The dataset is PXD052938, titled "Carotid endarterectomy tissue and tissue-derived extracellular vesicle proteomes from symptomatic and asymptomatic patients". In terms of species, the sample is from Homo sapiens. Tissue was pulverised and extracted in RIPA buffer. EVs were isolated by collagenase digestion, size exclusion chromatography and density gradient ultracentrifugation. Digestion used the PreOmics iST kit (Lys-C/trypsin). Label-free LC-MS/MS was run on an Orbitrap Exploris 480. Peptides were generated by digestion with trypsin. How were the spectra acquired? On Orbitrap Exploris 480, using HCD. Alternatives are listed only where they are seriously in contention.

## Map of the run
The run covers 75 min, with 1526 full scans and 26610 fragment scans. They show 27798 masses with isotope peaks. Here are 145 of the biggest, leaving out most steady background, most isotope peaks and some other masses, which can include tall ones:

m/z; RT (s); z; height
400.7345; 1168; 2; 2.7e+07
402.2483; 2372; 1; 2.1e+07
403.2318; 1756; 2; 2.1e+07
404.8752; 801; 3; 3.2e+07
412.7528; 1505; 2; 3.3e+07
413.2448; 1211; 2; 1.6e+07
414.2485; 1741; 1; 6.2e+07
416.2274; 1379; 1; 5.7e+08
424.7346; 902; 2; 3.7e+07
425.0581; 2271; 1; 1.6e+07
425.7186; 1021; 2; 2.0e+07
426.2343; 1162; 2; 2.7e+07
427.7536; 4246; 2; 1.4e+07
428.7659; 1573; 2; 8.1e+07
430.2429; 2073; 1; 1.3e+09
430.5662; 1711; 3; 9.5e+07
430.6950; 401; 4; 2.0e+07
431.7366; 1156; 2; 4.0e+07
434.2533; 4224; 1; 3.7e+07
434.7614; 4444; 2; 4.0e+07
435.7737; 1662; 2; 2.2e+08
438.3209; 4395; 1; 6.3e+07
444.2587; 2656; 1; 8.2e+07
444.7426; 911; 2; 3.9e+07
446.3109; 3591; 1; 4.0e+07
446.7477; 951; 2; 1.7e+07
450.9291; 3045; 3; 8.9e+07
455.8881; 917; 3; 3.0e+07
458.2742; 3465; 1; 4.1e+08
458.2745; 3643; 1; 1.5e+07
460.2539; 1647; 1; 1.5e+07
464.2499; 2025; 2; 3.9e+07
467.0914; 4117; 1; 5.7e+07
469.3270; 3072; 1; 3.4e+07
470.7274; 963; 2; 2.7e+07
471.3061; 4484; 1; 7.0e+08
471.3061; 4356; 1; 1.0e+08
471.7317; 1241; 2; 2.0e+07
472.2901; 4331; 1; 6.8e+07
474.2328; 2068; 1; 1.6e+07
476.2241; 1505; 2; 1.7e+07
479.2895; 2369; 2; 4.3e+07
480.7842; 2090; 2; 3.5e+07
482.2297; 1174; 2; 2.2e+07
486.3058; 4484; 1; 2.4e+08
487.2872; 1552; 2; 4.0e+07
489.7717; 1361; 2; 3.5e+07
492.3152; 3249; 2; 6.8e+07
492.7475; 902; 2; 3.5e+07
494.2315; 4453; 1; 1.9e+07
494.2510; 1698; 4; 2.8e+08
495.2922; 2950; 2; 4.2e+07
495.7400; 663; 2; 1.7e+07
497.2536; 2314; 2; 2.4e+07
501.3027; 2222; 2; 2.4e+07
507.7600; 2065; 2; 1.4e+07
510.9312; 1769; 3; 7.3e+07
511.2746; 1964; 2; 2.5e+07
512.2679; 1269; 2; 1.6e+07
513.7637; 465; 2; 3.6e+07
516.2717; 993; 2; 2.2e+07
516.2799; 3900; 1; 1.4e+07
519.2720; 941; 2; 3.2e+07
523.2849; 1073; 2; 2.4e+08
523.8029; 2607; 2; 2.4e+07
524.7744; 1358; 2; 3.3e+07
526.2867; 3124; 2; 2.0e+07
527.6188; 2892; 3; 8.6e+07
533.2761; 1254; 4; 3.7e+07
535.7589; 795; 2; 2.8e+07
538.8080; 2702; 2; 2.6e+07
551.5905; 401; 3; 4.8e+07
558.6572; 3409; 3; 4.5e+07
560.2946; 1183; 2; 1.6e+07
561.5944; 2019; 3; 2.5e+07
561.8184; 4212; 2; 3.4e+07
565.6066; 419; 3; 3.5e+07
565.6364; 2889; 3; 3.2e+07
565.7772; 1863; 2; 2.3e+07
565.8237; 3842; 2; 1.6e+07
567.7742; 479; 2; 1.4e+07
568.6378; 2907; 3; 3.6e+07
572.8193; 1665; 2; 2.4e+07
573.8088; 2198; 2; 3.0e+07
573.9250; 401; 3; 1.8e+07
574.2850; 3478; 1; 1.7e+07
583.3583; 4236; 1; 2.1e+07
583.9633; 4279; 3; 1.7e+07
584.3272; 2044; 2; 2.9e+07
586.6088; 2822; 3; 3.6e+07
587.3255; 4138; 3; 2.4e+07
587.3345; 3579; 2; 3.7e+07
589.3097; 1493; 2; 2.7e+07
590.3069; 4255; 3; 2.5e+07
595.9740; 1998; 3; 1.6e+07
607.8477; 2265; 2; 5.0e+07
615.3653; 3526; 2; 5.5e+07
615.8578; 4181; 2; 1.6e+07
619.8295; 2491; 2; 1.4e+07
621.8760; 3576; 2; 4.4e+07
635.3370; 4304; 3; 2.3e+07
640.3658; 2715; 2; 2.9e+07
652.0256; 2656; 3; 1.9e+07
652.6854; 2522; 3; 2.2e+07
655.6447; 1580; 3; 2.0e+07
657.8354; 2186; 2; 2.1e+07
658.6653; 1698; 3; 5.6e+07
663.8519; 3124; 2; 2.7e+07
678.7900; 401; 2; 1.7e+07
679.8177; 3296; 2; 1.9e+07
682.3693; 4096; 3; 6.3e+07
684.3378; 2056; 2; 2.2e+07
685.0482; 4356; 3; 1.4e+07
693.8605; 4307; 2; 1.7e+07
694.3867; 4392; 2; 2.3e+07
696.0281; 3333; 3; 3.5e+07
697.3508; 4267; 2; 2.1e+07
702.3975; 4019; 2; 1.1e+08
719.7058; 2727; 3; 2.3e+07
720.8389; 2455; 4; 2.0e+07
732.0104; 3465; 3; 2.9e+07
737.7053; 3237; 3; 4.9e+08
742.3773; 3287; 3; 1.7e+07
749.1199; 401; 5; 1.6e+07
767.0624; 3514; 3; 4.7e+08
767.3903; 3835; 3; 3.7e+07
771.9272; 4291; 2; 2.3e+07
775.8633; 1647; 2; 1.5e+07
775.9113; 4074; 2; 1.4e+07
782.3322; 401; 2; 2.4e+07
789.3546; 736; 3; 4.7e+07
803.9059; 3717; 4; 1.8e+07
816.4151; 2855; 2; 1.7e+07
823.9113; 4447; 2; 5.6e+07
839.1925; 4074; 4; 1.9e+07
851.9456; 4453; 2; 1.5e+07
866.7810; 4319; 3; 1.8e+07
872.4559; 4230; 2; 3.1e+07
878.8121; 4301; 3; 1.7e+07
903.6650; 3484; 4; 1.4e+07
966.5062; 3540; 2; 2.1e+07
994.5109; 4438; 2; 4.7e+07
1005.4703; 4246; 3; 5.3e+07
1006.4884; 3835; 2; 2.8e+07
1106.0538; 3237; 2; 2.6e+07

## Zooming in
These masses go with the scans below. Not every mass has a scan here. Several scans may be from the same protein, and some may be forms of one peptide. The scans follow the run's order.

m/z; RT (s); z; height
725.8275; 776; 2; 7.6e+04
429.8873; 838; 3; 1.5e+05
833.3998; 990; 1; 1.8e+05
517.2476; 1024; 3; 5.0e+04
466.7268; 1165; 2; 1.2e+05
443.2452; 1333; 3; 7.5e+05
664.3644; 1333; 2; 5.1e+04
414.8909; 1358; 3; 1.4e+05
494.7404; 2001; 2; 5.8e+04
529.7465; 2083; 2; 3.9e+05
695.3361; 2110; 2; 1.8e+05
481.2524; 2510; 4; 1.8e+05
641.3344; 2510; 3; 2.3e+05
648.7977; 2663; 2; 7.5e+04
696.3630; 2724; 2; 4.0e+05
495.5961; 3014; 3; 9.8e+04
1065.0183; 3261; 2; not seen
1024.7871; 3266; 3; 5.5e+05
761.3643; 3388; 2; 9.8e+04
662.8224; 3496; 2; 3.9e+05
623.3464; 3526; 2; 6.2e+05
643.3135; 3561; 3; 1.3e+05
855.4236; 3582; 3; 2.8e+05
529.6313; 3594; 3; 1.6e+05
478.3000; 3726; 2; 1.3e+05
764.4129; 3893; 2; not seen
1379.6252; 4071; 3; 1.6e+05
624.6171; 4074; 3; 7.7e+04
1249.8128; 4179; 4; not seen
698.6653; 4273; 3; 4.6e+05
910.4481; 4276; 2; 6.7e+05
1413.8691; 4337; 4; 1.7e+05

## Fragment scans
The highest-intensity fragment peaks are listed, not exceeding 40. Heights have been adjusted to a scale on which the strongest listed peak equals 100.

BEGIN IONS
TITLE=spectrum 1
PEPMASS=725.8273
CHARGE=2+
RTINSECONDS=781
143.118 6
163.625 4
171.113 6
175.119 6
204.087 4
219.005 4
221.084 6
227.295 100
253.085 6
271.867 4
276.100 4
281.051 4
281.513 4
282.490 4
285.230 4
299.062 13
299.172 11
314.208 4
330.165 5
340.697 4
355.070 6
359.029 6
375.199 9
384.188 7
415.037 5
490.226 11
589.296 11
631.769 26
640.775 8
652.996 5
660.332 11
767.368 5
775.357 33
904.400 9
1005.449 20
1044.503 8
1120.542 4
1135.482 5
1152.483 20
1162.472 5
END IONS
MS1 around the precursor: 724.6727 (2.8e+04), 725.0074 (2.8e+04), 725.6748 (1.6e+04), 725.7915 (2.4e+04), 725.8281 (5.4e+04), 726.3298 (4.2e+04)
Putative peptide: VAQM(+15.99)TEDAVDAER
Certainty: high
What each peak is: y1 at 175.119; y3 at 375.199; y4 at 490.226; y5 at 589.296; y6 at 660.332; y7 at 775.357; y8 at 904.400; y9 at 1005.449; y10 at 1152.483; y11++ at 640.775; b2 at 171.113; b3 at 299.172; y11-H2O++ at 631.769; a2 at 143.118; int(QM(+15.99)) at 276.100

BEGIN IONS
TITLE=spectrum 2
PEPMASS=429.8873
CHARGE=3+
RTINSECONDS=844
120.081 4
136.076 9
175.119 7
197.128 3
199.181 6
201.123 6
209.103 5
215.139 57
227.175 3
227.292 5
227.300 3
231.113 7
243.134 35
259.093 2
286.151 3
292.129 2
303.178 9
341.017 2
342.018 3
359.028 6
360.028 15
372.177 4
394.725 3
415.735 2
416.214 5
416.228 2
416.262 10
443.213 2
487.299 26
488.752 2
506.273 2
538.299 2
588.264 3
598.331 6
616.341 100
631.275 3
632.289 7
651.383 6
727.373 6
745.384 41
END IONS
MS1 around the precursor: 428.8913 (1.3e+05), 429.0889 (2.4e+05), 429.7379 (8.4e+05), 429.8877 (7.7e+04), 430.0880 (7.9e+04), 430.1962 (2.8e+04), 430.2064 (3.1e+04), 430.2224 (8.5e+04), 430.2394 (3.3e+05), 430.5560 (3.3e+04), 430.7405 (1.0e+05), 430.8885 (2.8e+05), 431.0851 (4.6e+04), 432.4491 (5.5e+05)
Putative peptide: EFYQVVHTHK
Certainty: very low
Runners-up: RAADALEEQQR picked at isotope +1, very low
More than one sequence is compatible with the scan.
What each peak is, assuming the first: y8++ at 506.273; y7-H2O++ at 415.735; y7-NH3++ at 416.228; b7-H2O++ at 443.213; Imm-F at 120.081; Imm-Y at 136.076

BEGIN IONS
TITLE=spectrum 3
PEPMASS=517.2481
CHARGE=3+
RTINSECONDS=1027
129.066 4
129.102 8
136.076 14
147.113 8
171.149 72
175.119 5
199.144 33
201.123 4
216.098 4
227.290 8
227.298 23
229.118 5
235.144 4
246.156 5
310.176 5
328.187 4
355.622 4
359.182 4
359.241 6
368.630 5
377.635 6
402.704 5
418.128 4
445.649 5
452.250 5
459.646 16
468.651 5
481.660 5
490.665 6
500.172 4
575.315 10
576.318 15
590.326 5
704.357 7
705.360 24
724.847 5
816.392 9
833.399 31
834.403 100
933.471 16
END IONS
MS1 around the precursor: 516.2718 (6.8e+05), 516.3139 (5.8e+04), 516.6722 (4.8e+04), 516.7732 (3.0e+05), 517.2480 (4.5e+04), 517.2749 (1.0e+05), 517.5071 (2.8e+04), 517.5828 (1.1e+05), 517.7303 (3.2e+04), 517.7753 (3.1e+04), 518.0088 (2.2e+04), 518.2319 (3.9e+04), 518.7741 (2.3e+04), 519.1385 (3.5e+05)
Putative peptide: TNEQ(+0.98)M(+15.99)HQLVAAYK
Certainty: very low
Runners-up: TNEQM(+15.99)HQ(+0.98)LVAAYK, very low; TN(+0.98)EQM(+15.99)HQLVAAYK, very low
The doubt is over which residue is modified.
What each peak is, assuming the first: y1 at 147.113; y2 at 310.176; y4 at 452.250; y12++ at 724.847; b2 at 216.098; y1-H2O at 129.102; Imm-Y at 136.076

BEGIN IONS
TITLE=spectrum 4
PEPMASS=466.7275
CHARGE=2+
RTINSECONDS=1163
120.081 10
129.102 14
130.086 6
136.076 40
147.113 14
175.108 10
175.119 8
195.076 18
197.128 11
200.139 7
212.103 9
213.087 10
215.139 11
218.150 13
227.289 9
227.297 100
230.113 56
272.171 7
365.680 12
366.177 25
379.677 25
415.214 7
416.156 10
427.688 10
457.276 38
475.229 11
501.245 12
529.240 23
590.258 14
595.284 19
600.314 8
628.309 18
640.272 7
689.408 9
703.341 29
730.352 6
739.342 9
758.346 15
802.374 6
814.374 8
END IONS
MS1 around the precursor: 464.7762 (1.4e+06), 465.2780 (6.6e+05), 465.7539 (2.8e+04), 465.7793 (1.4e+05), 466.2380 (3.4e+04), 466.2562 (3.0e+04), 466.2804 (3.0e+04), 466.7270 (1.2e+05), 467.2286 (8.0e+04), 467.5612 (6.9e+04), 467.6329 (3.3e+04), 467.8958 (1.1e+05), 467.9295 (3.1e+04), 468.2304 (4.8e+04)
Putative peptide: TQIDHYVG
Certainty: high
What each peak is: y2 at 175.108; y4 at 475.229; y5 at 590.258; y6 at 703.341; b2 at 230.113; b5 at 595.284; b6 at 758.346; b6++ at 379.677; y7-NH3 at 814.374; b2-H2O at 212.103; b2-NH3 at 213.087; a6 at 730.352; int(IDH) at 366.177; int(DHY) at 416.156; int(IDHY) at 529.240; Imm-Y at 136.076

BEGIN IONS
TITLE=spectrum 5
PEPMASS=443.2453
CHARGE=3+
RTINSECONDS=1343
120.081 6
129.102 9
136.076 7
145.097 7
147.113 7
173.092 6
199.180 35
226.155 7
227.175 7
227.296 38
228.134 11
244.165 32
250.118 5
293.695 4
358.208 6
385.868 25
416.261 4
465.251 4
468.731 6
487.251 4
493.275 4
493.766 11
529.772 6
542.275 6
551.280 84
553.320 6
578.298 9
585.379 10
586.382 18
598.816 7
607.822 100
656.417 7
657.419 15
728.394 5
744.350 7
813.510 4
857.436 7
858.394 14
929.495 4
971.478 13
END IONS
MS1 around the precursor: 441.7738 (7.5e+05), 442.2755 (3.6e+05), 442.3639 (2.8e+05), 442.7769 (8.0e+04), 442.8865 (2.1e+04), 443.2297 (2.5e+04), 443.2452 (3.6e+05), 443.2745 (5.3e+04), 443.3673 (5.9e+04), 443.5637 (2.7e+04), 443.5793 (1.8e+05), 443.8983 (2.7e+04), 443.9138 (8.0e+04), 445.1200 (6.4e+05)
Putative peptide: LLDRETLENPK
Certainty: high
What each peak is: y1 at 147.113; y2 at 244.165; y3 at 358.208; y4 at 487.251; y8++ at 493.766; y9++ at 551.280; y10++ at 607.822; b2 at 227.175; b6 at 728.394; y1-H2O at 129.102; y2-H2O at 226.155; y9-H2O++ at 542.275; y10-H2O++ at 598.816; a2 at 199.180

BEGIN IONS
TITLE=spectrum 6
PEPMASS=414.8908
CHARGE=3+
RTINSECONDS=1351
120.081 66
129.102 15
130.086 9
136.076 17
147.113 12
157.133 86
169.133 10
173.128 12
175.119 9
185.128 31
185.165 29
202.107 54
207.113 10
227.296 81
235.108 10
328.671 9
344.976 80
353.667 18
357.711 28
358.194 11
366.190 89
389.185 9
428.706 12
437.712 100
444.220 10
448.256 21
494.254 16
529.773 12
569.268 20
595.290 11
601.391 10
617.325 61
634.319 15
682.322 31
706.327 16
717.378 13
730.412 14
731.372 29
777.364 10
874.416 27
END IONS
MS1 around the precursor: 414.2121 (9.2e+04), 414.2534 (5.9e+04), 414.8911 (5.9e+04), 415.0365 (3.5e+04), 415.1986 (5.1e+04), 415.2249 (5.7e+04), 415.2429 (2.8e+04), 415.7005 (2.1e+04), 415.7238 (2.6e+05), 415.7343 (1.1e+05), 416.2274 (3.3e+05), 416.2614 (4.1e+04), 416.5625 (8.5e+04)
Putative peptide: ALALPAHSYSGR
Certainty: high
What each peak is: y1 at 175.119; y5 at 569.268; y6 at 706.327; y6++ at 353.667; y7 at 777.364; y7++ at 389.185; y8 at 874.416; y8++ at 437.712; y9++ at 494.254; y10++ at 529.773; b2 at 185.128; y8-H2O++ at 428.706; a2 at 157.133; Imm-Y at 136.076

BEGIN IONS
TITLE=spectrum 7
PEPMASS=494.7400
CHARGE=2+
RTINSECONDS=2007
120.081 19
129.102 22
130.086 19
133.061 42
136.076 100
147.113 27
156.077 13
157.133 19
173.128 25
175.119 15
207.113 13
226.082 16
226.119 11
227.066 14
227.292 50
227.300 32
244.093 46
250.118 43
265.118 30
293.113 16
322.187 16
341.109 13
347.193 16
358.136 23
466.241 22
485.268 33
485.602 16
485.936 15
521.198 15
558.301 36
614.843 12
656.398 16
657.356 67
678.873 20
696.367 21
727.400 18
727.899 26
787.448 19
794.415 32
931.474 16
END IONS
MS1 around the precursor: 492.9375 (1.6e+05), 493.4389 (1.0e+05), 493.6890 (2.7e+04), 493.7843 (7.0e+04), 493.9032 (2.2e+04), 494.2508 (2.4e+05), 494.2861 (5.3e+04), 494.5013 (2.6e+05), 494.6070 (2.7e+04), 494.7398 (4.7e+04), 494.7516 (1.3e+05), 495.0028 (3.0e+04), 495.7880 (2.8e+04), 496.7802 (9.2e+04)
Putative peptide: YELDAQLH
Certainty: fairly high
What each peak is: y1 at 156.077; y6 at 696.367; b2 at 293.113; y4-NH3++ at 226.119; a2 at 265.118; Imm-Y at 136.076
Probable second peptide in the scan: DQNYPGAIAIHHPNVAEK (4+, m/z 494.25): y1 at 147.113; b2 at 244.093; y3 at 347.193; b3 at 358.136; b4 at 521.198; y6 at 657.356; y7 at 794.415; y8 at 931.474

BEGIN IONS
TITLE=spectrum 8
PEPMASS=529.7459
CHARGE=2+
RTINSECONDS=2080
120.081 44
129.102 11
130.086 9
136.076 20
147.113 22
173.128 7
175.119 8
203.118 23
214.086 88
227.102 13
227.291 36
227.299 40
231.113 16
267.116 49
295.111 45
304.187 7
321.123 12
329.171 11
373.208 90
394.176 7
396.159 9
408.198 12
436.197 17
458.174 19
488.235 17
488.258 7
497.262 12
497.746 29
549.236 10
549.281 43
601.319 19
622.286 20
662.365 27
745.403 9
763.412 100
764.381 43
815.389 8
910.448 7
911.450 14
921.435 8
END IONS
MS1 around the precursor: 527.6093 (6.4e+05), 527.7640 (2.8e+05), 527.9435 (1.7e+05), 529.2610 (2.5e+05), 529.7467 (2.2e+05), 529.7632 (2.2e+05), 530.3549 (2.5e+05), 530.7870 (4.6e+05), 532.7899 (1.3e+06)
Putative peptide: M(+15.99)FYIDPEK
Certainty: high
What each peak is: y1 at 147.113; y3 at 373.208; y4 at 488.235; y5 at 601.319; y6 at 764.381; y7 at 911.450; b2 at 295.111; b3 at 458.174; y1-H2O at 129.102; y1-NH3 at 130.086; b2-CH4SO at 231.113; b3-CH4SO at 394.176; b5-CH4SO at 622.286; a2 at 267.116; precursor-CH4SO++ at 497.746; Imm-F at 120.081; Imm-Y at 136.076

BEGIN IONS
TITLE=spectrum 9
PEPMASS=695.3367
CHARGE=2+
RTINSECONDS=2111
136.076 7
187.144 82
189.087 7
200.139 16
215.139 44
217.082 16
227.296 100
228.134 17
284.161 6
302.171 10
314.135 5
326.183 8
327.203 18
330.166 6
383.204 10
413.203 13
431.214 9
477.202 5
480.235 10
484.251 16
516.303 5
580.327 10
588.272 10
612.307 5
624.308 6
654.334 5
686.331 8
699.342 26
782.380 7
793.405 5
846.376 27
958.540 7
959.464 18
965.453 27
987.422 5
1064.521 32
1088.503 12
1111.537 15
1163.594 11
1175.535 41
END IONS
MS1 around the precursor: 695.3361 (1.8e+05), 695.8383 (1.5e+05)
Putative peptide: TLSELM(+15.99)SQTGHLG
Certainty: high
What each peak is: y3 at 326.183; y4 at 383.204; y5 at 484.251; y6 at 612.307; y7 at 699.342; y8 at 846.376; y9 at 959.464; y9++ at 480.235; y10 at 1088.503; y11 at 1175.535; y11++ at 588.272; b2 at 215.139; b3 at 302.171; b4 at 431.214; y8-CH4SO at 782.380; y11-CH4SO at 1111.537; b3-H2O at 284.161; b4-H2O at 413.203; a2 at 187.144; precursor-H2O++ at 686.331; int(SE-CO) at 189.087; int(SE) at 217.082; int(LSE) at 330.166; int(SELM(+15.99)) at 477.202

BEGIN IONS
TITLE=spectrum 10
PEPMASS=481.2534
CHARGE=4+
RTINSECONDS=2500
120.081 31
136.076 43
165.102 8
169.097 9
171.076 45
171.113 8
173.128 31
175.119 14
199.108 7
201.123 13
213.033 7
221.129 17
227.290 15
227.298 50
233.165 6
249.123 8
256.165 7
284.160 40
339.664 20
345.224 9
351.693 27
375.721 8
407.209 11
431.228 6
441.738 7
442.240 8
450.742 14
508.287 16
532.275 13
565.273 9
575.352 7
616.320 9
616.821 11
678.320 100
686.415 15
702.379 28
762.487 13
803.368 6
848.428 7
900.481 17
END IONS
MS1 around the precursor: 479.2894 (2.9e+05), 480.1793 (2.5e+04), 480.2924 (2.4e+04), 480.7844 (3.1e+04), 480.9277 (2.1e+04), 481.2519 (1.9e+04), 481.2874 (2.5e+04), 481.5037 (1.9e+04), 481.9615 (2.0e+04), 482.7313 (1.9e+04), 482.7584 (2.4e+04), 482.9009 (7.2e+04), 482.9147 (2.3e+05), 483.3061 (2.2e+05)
Putative peptide: SITFLEPAYPTPGHVHR
Certainty: fairly high
What each peak is: y1 at 175.119; y6 at 702.379; y6++ at 351.693; y8 at 900.481; y8++ at 450.742; y9++ at 532.275; y11++ at 616.320; b2 at 201.123; y8-H2O++ at 441.738; b3-H2O at 284.160; b4-H2O at 431.228; a2 at 173.128; int(PA) at 169.097; int(PT-CO) at 171.113; int(PT) at 199.108; int(TF-CO) at 221.129; int(TF) at 249.123; Imm-F at 120.081; Imm-Y at 136.076; y8-H2O++ iso1 at 442.240; y11++ iso1 at 616.821

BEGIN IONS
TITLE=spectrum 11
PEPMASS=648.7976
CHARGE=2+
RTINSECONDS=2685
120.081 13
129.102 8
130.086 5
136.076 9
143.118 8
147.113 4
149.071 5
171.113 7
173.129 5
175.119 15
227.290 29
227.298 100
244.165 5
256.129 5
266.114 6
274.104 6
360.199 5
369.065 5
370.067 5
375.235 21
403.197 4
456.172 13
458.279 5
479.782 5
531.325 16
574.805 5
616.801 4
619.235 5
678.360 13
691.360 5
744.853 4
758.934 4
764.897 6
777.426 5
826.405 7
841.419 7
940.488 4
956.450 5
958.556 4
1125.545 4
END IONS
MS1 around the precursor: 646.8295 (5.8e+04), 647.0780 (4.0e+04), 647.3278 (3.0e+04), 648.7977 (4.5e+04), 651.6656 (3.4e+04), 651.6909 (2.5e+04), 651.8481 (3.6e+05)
Putative peptide: (-17.03)-QATGDYM(+15.99)GVSLR
Certainty: high
What each peak is: y1 at 175.119; y3 at 375.235; y5 at 531.325; y6 at 678.360; y7 at 841.419; y8 at 956.450; b5 at 456.172; b6 at 619.235; y7-CH4SO at 777.426; b3-H2O at 266.114; a3 at 256.129; precursor-CH4SO++ at 616.801; int(TGD) at 274.104; Imm-Y at 136.076

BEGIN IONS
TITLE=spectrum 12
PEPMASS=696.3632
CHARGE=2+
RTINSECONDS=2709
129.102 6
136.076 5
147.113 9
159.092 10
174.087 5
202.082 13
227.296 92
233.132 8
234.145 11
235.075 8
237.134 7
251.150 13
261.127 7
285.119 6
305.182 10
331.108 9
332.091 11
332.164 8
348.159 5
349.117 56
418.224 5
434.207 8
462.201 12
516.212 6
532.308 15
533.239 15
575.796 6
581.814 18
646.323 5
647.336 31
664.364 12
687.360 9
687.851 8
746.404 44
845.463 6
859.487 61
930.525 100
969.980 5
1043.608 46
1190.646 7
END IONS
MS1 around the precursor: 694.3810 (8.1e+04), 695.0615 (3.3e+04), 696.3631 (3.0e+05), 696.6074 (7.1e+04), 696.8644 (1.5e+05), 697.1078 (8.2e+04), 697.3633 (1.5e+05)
Putative peptide: NSM(+15.99)IALVDNLASK
Certainty: high
What each peak is: y1 at 147.113; y2 at 234.145; y3 at 305.182; y5 at 532.308; y6 at 647.336; y7 at 746.404; y8 at 859.487; y9 at 930.525; y10 at 1043.608; y11 at 1190.646; b2 at 202.082; b3 at 349.117; b4 at 462.201; b5 at 533.239; b6 at 646.323; y1-H2O at 129.102; b3-CH4SO at 285.119; b3-H2O at 331.108; b3-NH3 at 332.091; b5-NH3 at 516.212; a2 at 174.087; a4 at 434.207; precursor-CH4SO++ at 664.364; precursor-H2O++ at 687.360; precursor-NH3++ at 687.851; int(M(+15.99)I-CO) at 233.132; int(SM(+15.99)) at 235.075; int(M(+15.99)I) at 261.127; int(M(+15.99)IA) at 332.164; int(SM(+15.99)I) at 348.159

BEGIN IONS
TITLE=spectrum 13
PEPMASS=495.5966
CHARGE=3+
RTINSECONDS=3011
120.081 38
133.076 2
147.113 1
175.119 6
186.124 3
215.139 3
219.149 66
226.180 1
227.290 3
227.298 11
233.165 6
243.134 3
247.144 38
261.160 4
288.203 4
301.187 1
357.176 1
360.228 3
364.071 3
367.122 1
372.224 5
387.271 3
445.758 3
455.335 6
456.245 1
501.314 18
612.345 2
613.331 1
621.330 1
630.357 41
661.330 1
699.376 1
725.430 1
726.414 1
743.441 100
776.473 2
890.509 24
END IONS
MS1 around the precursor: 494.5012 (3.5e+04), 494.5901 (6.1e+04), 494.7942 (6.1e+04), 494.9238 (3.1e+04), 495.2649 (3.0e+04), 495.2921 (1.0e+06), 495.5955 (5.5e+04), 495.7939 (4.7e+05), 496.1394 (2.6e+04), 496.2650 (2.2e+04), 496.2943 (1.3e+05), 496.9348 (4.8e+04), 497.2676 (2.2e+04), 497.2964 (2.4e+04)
Putative peptide: SGVFHVEGLDLSPK
Certainty: low
What each peak is: y1 at 147.113; y11++ at 621.330; y13++ at 699.376; Imm-F at 120.081
Probable second peptide in the scan: VFLENVIR (2+, m/z 495.29): y1 at 175.119; b2 at 247.144; y2 at 288.203; b3 at 360.228; y3 at 387.271; y4 at 501.314; y5 at 630.357; y6 at 743.441; y7 at 890.509

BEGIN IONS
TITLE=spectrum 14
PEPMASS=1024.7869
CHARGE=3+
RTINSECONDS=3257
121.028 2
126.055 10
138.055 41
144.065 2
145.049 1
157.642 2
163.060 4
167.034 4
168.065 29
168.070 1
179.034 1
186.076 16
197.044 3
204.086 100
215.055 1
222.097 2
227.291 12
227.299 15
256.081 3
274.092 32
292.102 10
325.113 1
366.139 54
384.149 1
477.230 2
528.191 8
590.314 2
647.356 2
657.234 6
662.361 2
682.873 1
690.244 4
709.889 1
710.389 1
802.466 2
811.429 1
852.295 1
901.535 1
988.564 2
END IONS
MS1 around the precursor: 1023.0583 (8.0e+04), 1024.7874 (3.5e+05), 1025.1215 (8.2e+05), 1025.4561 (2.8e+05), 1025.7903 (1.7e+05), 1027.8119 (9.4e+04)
Putative peptide: NLSVVILGASDK plus an N-glycan near 1857 Da; its composition is open
Certainty: fairly high
What each peak is: y5 at 477.230; y6 at 590.314; y8 at 802.466; y9 at 901.535; y10 at 988.564; HexNAc fragment at 138.055; HexNAc fragment at 144.065; HexNAc-2H2O at 168.065; HexNAc-H2O at 186.076; HexNAc at 204.086; NeuAc-H2O at 274.092; NeuAc at 292.102; HexHexNAc at 366.139; Hex2HexNAc at 528.191; HexHexNAcNeuAc at 657.234; Y1++ at 709.889; Y2++ at 811.429; Y1++ iso1 at 710.389

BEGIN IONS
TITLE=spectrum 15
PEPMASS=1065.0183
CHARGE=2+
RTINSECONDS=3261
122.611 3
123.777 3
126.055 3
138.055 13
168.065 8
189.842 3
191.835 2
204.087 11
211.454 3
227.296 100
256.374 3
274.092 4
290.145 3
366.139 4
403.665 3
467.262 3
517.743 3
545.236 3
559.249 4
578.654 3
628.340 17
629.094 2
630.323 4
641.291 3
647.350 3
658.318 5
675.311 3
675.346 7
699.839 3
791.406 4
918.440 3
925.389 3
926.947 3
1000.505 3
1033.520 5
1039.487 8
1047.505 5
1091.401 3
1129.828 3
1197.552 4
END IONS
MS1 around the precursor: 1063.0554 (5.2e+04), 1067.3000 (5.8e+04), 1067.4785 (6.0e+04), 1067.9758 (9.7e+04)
Putative peptide: LYANNVLSGGTTM(+15.99)YPGIADR
Certainty: fairly high
What each peak is: y2 at 290.145; y6 at 628.340; y7 at 791.406; y9 at 1039.487; y11 at 1197.552; y18++ at 926.947; b6 at 675.346; y18-NH3++ at 918.440; b5-NH3 at 559.249; b6-NH3 at 658.318; a6 at 647.350

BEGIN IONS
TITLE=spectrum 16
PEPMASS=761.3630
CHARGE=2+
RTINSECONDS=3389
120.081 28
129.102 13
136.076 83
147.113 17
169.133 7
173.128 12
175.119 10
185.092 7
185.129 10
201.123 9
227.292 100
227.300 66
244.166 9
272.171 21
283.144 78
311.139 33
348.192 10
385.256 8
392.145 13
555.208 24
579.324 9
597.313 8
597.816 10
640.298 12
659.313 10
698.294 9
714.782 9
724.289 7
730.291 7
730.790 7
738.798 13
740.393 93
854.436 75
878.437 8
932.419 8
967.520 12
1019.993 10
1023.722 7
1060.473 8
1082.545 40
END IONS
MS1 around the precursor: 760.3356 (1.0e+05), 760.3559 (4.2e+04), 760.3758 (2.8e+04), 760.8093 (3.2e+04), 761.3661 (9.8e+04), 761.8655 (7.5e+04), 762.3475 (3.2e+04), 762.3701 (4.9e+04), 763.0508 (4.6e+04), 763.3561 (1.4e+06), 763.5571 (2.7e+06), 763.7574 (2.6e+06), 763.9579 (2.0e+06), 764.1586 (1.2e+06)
Putative peptide: YFEDINPEELPR
Certainty: high
What each peak is: y1 at 175.119; y2 at 272.171; y3 at 385.256; y6 at 740.393; y7 at 854.436; y8 at 967.520; y9 at 1082.545; b2 at 311.139; b4 at 555.208; a2 at 283.144; int(FED) at 392.145; Imm-F at 120.081; Imm-Y at 136.076

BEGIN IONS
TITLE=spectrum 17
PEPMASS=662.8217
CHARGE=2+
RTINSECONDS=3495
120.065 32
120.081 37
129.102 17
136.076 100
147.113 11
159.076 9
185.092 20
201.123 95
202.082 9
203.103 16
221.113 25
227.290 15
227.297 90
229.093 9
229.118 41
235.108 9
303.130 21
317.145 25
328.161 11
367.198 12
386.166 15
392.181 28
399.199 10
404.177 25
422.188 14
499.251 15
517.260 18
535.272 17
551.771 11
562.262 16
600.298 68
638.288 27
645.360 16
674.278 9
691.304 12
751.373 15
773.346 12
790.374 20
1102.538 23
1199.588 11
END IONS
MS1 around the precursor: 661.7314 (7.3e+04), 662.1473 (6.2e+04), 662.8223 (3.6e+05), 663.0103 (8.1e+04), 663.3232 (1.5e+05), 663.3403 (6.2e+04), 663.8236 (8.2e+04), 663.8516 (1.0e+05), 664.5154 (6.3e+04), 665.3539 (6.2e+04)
Putative peptide: DLYANNVLSGGTT
Certainty: high
What each peak is: y1 at 120.065; y2 at 221.113; y5 at 422.188; y6 at 535.272; b2 at 229.118; b3 at 392.181; b6 at 691.304; b7 at 790.374; y2-H2O at 203.103; y4-H2O at 317.145; y5-H2O at 404.177; y6-H2O at 517.260; b6-NH3 at 674.278; b7-NH3 at 773.346; a2 at 201.123; int(GT) at 159.076; int(SGG) at 202.082; int(NN) at 229.093; int(YA) at 235.108; int(SGGT) at 303.130; int(NNV) at 328.161; int(ANNV) at 399.199; Imm-Y at 136.076

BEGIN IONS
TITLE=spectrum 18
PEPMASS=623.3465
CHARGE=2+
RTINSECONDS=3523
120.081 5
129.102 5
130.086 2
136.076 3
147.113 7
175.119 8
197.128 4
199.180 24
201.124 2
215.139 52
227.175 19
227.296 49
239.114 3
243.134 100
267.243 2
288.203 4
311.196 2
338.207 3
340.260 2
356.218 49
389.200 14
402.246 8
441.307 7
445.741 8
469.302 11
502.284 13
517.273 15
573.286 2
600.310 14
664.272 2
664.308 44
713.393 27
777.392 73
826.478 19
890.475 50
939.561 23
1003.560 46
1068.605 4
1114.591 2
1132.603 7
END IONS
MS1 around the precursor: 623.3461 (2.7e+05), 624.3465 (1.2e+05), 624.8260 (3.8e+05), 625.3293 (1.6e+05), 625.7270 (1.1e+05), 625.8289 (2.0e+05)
Putative peptide: LELLLM(+15.99)DNLR
Certainty: high
What each peak is: y1 at 175.119; y2 at 288.203; y3 at 402.246; y4 at 517.273; y5 at 664.308; y6 at 777.392; y6++ at 389.200; y7 at 890.475; y7++ at 445.741; y8 at 1003.560; y8++ at 502.284; y9 at 1132.603; b2 at 243.134; b3 at 356.218; b4 at 469.302; y5-CH4SO at 600.310; y6-CH4SO at 713.393; y7-CH4SO at 826.478; y8-CH4SO at 939.561; y9-CH4SO at 1068.605; y9-H2O at 1114.591; b3-H2O at 338.207; a2 at 215.139; a4 at 441.307; int(LL-CO) at 199.180; int(LL) at 227.175; int(LLL) at 340.260

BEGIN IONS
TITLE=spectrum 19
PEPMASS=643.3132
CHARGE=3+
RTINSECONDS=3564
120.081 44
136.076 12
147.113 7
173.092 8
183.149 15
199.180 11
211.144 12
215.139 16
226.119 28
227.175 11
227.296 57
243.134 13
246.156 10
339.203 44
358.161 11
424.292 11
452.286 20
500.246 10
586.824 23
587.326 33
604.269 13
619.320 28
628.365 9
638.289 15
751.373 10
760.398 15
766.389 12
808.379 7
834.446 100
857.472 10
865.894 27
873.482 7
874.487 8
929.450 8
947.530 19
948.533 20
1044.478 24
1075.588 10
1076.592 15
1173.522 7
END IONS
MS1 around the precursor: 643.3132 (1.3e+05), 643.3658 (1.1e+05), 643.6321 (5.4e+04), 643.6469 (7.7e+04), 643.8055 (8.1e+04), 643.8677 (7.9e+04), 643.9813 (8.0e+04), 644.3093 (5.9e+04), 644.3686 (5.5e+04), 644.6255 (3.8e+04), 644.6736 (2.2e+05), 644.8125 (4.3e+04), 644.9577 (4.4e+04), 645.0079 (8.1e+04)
Putative peptide: M(+15.99)PITYDNGFLFIHTDK
Certainty: medium
Runners-up: MP(+15.99)ITYDNGFLFIHTDK, very low
The doubt is over which residue is modified.
What each peak is, assuming the first: y1 at 147.113; y4 at 500.246; y6 at 760.398; y7 at 873.482; y3-H2O++ at 173.092; b5-H2O at 604.269; Imm-F at 120.081; Imm-Y at 136.076

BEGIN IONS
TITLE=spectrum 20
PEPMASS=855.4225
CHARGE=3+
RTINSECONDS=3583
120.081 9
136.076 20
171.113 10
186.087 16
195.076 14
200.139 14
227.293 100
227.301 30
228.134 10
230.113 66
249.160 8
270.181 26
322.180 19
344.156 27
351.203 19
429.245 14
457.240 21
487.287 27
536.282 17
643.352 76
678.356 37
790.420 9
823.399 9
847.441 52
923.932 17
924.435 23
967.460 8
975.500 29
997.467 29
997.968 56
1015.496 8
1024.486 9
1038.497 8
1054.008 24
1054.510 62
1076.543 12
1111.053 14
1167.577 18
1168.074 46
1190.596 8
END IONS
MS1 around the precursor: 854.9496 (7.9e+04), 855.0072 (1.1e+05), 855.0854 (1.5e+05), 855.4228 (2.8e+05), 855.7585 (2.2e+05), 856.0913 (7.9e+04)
Putative peptide: GQPGPVGPQGYNGPP(+15.99)GLQGFP(+15.99)GLQGR
Certainty: very low
What each peak is: y6 at 643.352; y6++ at 322.180; y7 at 790.420; y8 at 847.441; y9 at 975.500; y13++ at 678.356; b2 at 186.087; b6 at 536.282; b11 at 1038.497; int(PGPV) at 351.203; Imm-F at 120.081; Imm-Y at 136.076

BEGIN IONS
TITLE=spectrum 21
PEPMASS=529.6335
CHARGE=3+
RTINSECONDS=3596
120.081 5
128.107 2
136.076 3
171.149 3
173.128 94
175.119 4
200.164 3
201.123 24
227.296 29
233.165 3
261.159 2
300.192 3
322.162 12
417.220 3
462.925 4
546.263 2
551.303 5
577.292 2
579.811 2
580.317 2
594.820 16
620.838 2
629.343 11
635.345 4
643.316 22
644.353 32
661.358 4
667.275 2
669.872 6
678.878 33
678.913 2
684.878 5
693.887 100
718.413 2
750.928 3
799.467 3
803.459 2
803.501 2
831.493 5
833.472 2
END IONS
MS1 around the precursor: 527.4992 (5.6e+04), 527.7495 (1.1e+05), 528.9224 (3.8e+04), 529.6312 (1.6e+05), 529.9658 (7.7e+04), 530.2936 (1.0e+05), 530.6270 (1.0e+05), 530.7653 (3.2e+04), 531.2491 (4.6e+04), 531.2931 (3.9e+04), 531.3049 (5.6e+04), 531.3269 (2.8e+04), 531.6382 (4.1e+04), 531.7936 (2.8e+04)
Putative peptide: unknown

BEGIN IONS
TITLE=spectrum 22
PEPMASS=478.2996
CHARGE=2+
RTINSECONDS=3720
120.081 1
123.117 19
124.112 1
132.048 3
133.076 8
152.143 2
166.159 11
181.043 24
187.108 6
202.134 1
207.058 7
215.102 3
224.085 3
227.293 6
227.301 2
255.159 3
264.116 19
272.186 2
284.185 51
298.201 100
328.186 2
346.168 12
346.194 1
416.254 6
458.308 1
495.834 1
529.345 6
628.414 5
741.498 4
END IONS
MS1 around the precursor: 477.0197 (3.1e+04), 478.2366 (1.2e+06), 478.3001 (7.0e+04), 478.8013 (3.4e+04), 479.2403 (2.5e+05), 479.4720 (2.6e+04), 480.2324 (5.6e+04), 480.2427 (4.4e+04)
Putative peptide: DVLVAIGLR
Certainty: fairly high
What each peak is: y4 at 458.308; y5 at 529.345; y6 at 628.414; y7 at 741.498; b2 at 215.102; b3 at 328.186; a2 at 187.108

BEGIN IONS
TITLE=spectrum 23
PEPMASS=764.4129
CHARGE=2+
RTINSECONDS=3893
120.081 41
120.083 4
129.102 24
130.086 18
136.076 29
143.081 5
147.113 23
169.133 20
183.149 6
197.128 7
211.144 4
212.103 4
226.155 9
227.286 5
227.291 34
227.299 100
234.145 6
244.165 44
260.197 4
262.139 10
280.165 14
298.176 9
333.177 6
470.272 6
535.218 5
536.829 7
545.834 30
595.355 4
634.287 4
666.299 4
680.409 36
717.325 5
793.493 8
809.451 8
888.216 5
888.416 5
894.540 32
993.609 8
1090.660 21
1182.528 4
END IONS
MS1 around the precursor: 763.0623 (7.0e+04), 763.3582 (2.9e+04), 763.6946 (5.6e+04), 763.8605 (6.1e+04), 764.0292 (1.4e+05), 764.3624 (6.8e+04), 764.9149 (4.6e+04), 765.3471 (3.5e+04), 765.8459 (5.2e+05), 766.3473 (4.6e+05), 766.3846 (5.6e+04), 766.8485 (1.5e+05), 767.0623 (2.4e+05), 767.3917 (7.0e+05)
Putative peptide: (-17.03)-QYYPVTIPLHVSK
Certainty: high
What each peak is: y1 at 147.113; y2 at 234.145; y4 at 470.272; y6 at 680.409; y7 at 793.493; y8 at 894.540; y9 at 993.609; y10 at 1090.660; y10++ at 545.834; b4 at 535.218; b5 at 634.287; y1-H2O at 129.102; y1-NH3 at 130.086; y10-H2O++ at 536.829; b6-H2O at 717.325; int(PVT-H2O) at 280.165; int(PVT) at 298.176; Imm-Y at 136.076

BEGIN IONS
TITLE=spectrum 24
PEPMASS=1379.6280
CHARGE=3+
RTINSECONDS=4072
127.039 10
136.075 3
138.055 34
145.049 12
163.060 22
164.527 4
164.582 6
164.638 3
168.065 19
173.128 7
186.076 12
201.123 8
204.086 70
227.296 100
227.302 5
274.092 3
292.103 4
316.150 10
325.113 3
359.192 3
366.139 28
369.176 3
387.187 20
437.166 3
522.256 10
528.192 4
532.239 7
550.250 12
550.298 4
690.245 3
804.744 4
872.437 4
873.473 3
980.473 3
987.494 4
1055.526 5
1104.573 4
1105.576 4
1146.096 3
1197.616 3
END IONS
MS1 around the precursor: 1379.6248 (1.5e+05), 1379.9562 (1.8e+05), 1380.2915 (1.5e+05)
Putative peptide: not identified

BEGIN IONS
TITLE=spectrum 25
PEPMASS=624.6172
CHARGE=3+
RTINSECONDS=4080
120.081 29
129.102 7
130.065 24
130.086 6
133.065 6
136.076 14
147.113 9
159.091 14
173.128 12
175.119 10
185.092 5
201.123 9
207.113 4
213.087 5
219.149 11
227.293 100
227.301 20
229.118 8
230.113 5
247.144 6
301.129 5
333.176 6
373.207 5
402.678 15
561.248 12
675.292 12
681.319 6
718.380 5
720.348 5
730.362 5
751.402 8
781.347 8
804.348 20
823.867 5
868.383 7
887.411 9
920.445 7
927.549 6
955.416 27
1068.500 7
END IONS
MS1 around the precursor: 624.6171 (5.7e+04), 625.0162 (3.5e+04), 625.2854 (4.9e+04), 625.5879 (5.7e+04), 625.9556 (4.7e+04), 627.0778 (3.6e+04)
Putative peptide: HYLM(+15.99)WGLSSDFWGEK
Certainty: high
What each peak is: y1 at 147.113; y3 at 333.176; y6 at 781.347; y7 at 868.383; y8 at 955.416; y9 at 1068.500; b2 at 301.129; b4 at 561.248; b6 at 804.348; b6++ at 402.678; y1-H2O at 129.102; y1-NH3 at 130.086; Imm-F at 120.081; Imm-Y at 136.076; Imm-W at 159.091

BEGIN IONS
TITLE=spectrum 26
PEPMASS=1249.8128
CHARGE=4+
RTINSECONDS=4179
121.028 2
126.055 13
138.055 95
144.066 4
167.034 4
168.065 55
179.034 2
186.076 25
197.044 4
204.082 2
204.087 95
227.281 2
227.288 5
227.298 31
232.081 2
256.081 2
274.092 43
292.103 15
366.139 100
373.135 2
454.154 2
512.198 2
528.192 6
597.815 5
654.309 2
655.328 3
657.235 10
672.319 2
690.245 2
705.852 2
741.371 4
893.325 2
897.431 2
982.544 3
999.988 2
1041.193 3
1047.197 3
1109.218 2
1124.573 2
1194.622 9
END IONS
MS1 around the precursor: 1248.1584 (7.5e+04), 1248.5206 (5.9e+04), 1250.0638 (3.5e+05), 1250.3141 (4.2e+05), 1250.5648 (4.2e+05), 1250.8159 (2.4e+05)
Putative peptide: not identified

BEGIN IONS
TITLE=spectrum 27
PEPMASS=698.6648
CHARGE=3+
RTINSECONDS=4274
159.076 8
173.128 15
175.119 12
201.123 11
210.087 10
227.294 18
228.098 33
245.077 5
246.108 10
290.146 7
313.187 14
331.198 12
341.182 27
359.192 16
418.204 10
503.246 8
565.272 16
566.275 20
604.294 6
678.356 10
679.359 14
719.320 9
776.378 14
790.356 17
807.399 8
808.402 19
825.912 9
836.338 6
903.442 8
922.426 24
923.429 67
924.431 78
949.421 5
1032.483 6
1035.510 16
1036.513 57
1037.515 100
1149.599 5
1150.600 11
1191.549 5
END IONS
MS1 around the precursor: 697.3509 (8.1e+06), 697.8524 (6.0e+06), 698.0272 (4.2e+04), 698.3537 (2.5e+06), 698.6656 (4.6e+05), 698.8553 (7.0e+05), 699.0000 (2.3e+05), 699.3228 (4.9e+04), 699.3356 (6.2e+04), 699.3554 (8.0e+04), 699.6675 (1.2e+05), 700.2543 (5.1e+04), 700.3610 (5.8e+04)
Putative peptide: EDAQVAAEILEIADTPSGDK with a sodium ion in place of a proton (+21.982 Da) (unlocalised)
Certainty: low
What each peak is: y5 at 503.246; y6 at 604.294; y7 at 719.320; y8 at 790.356; y9 at 903.442; y10 at 1032.483; y15++ at 776.378; y16++ at 825.912; b2 at 245.077; b8 at 836.338; b9 at 949.421; b11 at 1191.549

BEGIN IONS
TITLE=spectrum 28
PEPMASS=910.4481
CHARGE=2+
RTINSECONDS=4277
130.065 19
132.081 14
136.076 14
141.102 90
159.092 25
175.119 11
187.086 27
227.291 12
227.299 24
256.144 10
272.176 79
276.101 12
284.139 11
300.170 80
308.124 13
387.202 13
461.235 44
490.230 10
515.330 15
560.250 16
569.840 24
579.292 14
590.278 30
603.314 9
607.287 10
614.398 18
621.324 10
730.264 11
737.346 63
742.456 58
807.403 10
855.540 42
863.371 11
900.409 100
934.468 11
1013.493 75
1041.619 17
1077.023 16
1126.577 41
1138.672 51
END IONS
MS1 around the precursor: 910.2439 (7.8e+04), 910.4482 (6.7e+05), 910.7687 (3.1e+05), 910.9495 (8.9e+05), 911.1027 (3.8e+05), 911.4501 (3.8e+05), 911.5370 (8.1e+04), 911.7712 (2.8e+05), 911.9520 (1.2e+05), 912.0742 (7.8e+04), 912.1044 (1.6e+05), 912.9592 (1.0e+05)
Putative peptide: LWSGYSLLYFEGQEK
Certainty: high
What each peak is: y4 at 461.235; y5 at 590.278; y6 at 737.346; y7 at 900.409; y8 at 1013.493; y9 at 1126.577; b2 at 300.170; b3 at 387.202; b5 at 607.287; b7 at 807.403; a2 at 272.176; a5 at 579.292; int(SGY) at 308.124; Imm-Y at 136.076; Imm-W at 159.092

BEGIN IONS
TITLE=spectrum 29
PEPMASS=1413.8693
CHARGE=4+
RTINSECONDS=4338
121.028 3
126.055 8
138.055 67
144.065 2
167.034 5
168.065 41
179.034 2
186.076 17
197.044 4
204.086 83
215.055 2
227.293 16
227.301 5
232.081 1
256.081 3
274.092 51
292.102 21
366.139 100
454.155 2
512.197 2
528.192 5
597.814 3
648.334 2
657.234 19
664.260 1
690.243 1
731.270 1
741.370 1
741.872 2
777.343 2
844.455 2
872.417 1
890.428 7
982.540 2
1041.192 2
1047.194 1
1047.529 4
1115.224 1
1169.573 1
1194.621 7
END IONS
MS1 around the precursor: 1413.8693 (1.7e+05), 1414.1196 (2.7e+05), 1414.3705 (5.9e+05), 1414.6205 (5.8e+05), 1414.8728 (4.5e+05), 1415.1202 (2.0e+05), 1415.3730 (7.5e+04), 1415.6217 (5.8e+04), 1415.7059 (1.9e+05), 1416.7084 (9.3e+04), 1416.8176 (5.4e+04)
Putative peptide: not identified

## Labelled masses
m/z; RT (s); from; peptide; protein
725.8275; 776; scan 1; VAQM(+15.99)TEDAVDAER; C3
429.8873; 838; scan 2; EFYQVVHTHK (only a guess); INPP5A, if the peptide is right
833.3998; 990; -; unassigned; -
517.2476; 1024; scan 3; TNEQ(+0.98)M(+15.99)HQLVAAYK (only a guess); ANXA6, if the peptide is right
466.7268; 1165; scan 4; TQIDHYVG; RTN3
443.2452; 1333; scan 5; LLDRETLENPK; CDH13
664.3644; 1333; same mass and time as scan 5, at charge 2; LLDRETLENPK; CDH13
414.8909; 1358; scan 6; ALALPAHSYSGR; VTN
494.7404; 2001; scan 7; YELDAQLH; RHBDF1
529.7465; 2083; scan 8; M(+15.99)FYIDPEK; CDH13
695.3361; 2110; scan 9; TLSELM(+15.99)SQTGHLG; LAMA5
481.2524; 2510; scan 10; SITFLEPAYPTPGHVHR; LAMA5
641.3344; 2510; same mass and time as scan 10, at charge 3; SITFLEPAYPTPGHVHR; LAMA5
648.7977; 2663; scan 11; (-17.03)-QATGDYM(+15.99)GVSLR; LAMA5
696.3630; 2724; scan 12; NSM(+15.99)IALVDNLASK; MYO1D
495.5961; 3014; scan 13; SGVFHVEGLDLSPK (uncertain); NPR1, if the peptide is right
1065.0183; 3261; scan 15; LYANNVLSGGTTM(+15.99)YPGIADR; ACTA2 (or a close relative)
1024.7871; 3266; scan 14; NLSVVILGASDK, glycosylated (about 1857 Da of glycan, composition uncertain); CDH13
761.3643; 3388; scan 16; YFEDINPEELPR; A4GALT
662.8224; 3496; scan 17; DLYANNVLSGGTT; ACTA2 (or a close relative)
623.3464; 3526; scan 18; LELLLM(+15.99)DNLR; ITGA3
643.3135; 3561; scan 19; M(+15.99)PITYDNGFLFIHTDK (uncertain); C5, if the peptide is right
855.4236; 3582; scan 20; GQPGPVGPQGYNGPP(+15.99)GLQGFP(+15.99)GLQGR (only a guess); COL4A2, if the peptide is right
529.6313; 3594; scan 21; unassigned; -
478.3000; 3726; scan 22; DVLVAIGLR; HAPLN3
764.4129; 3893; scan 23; (-17.03)-QYYPVTIPLHVSK; RFTN1
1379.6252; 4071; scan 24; unassigned; -
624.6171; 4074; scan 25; HYLM(+15.99)WGLSSDFWGEK; C3
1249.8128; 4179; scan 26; unassigned; -
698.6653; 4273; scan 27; EDAQVAAEILEIADTPSGDK plus a sodium ion in place of a proton (+21.982 Da), site not determined (only a guess); ANXA6, if the peptide is right
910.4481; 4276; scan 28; LWSGYSLLYFEGQEK; COL4A2
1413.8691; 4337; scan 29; unassigned; -

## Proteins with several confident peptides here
- Scans 1 and 25: 2 peptides of Complement C3 (C3, P01024). These scans cover residues 987-999 and 1601-1615 of its 1663 residues.
- Scans 5, 8 and 14: 3 peptides of Cadherin-13 (CDH13, P55290). These scans cover residues 298-305, 316-326 and 598-609 of its 713 residues.
- Scans 9, 10 and 11: 3 peptides of Laminin subunit alpha-5 (LAMA5, O15230). These scans cover residues 1743-1759, 2288-2300 and 2789-2800 of its 3695 residues.
- Scans 15 and 17: 2 peptides of Actin, aortic smooth muscle (ACTA2, P62736). These scans cover residues 294-314 of its 377 residues. Each could also come from a close relative.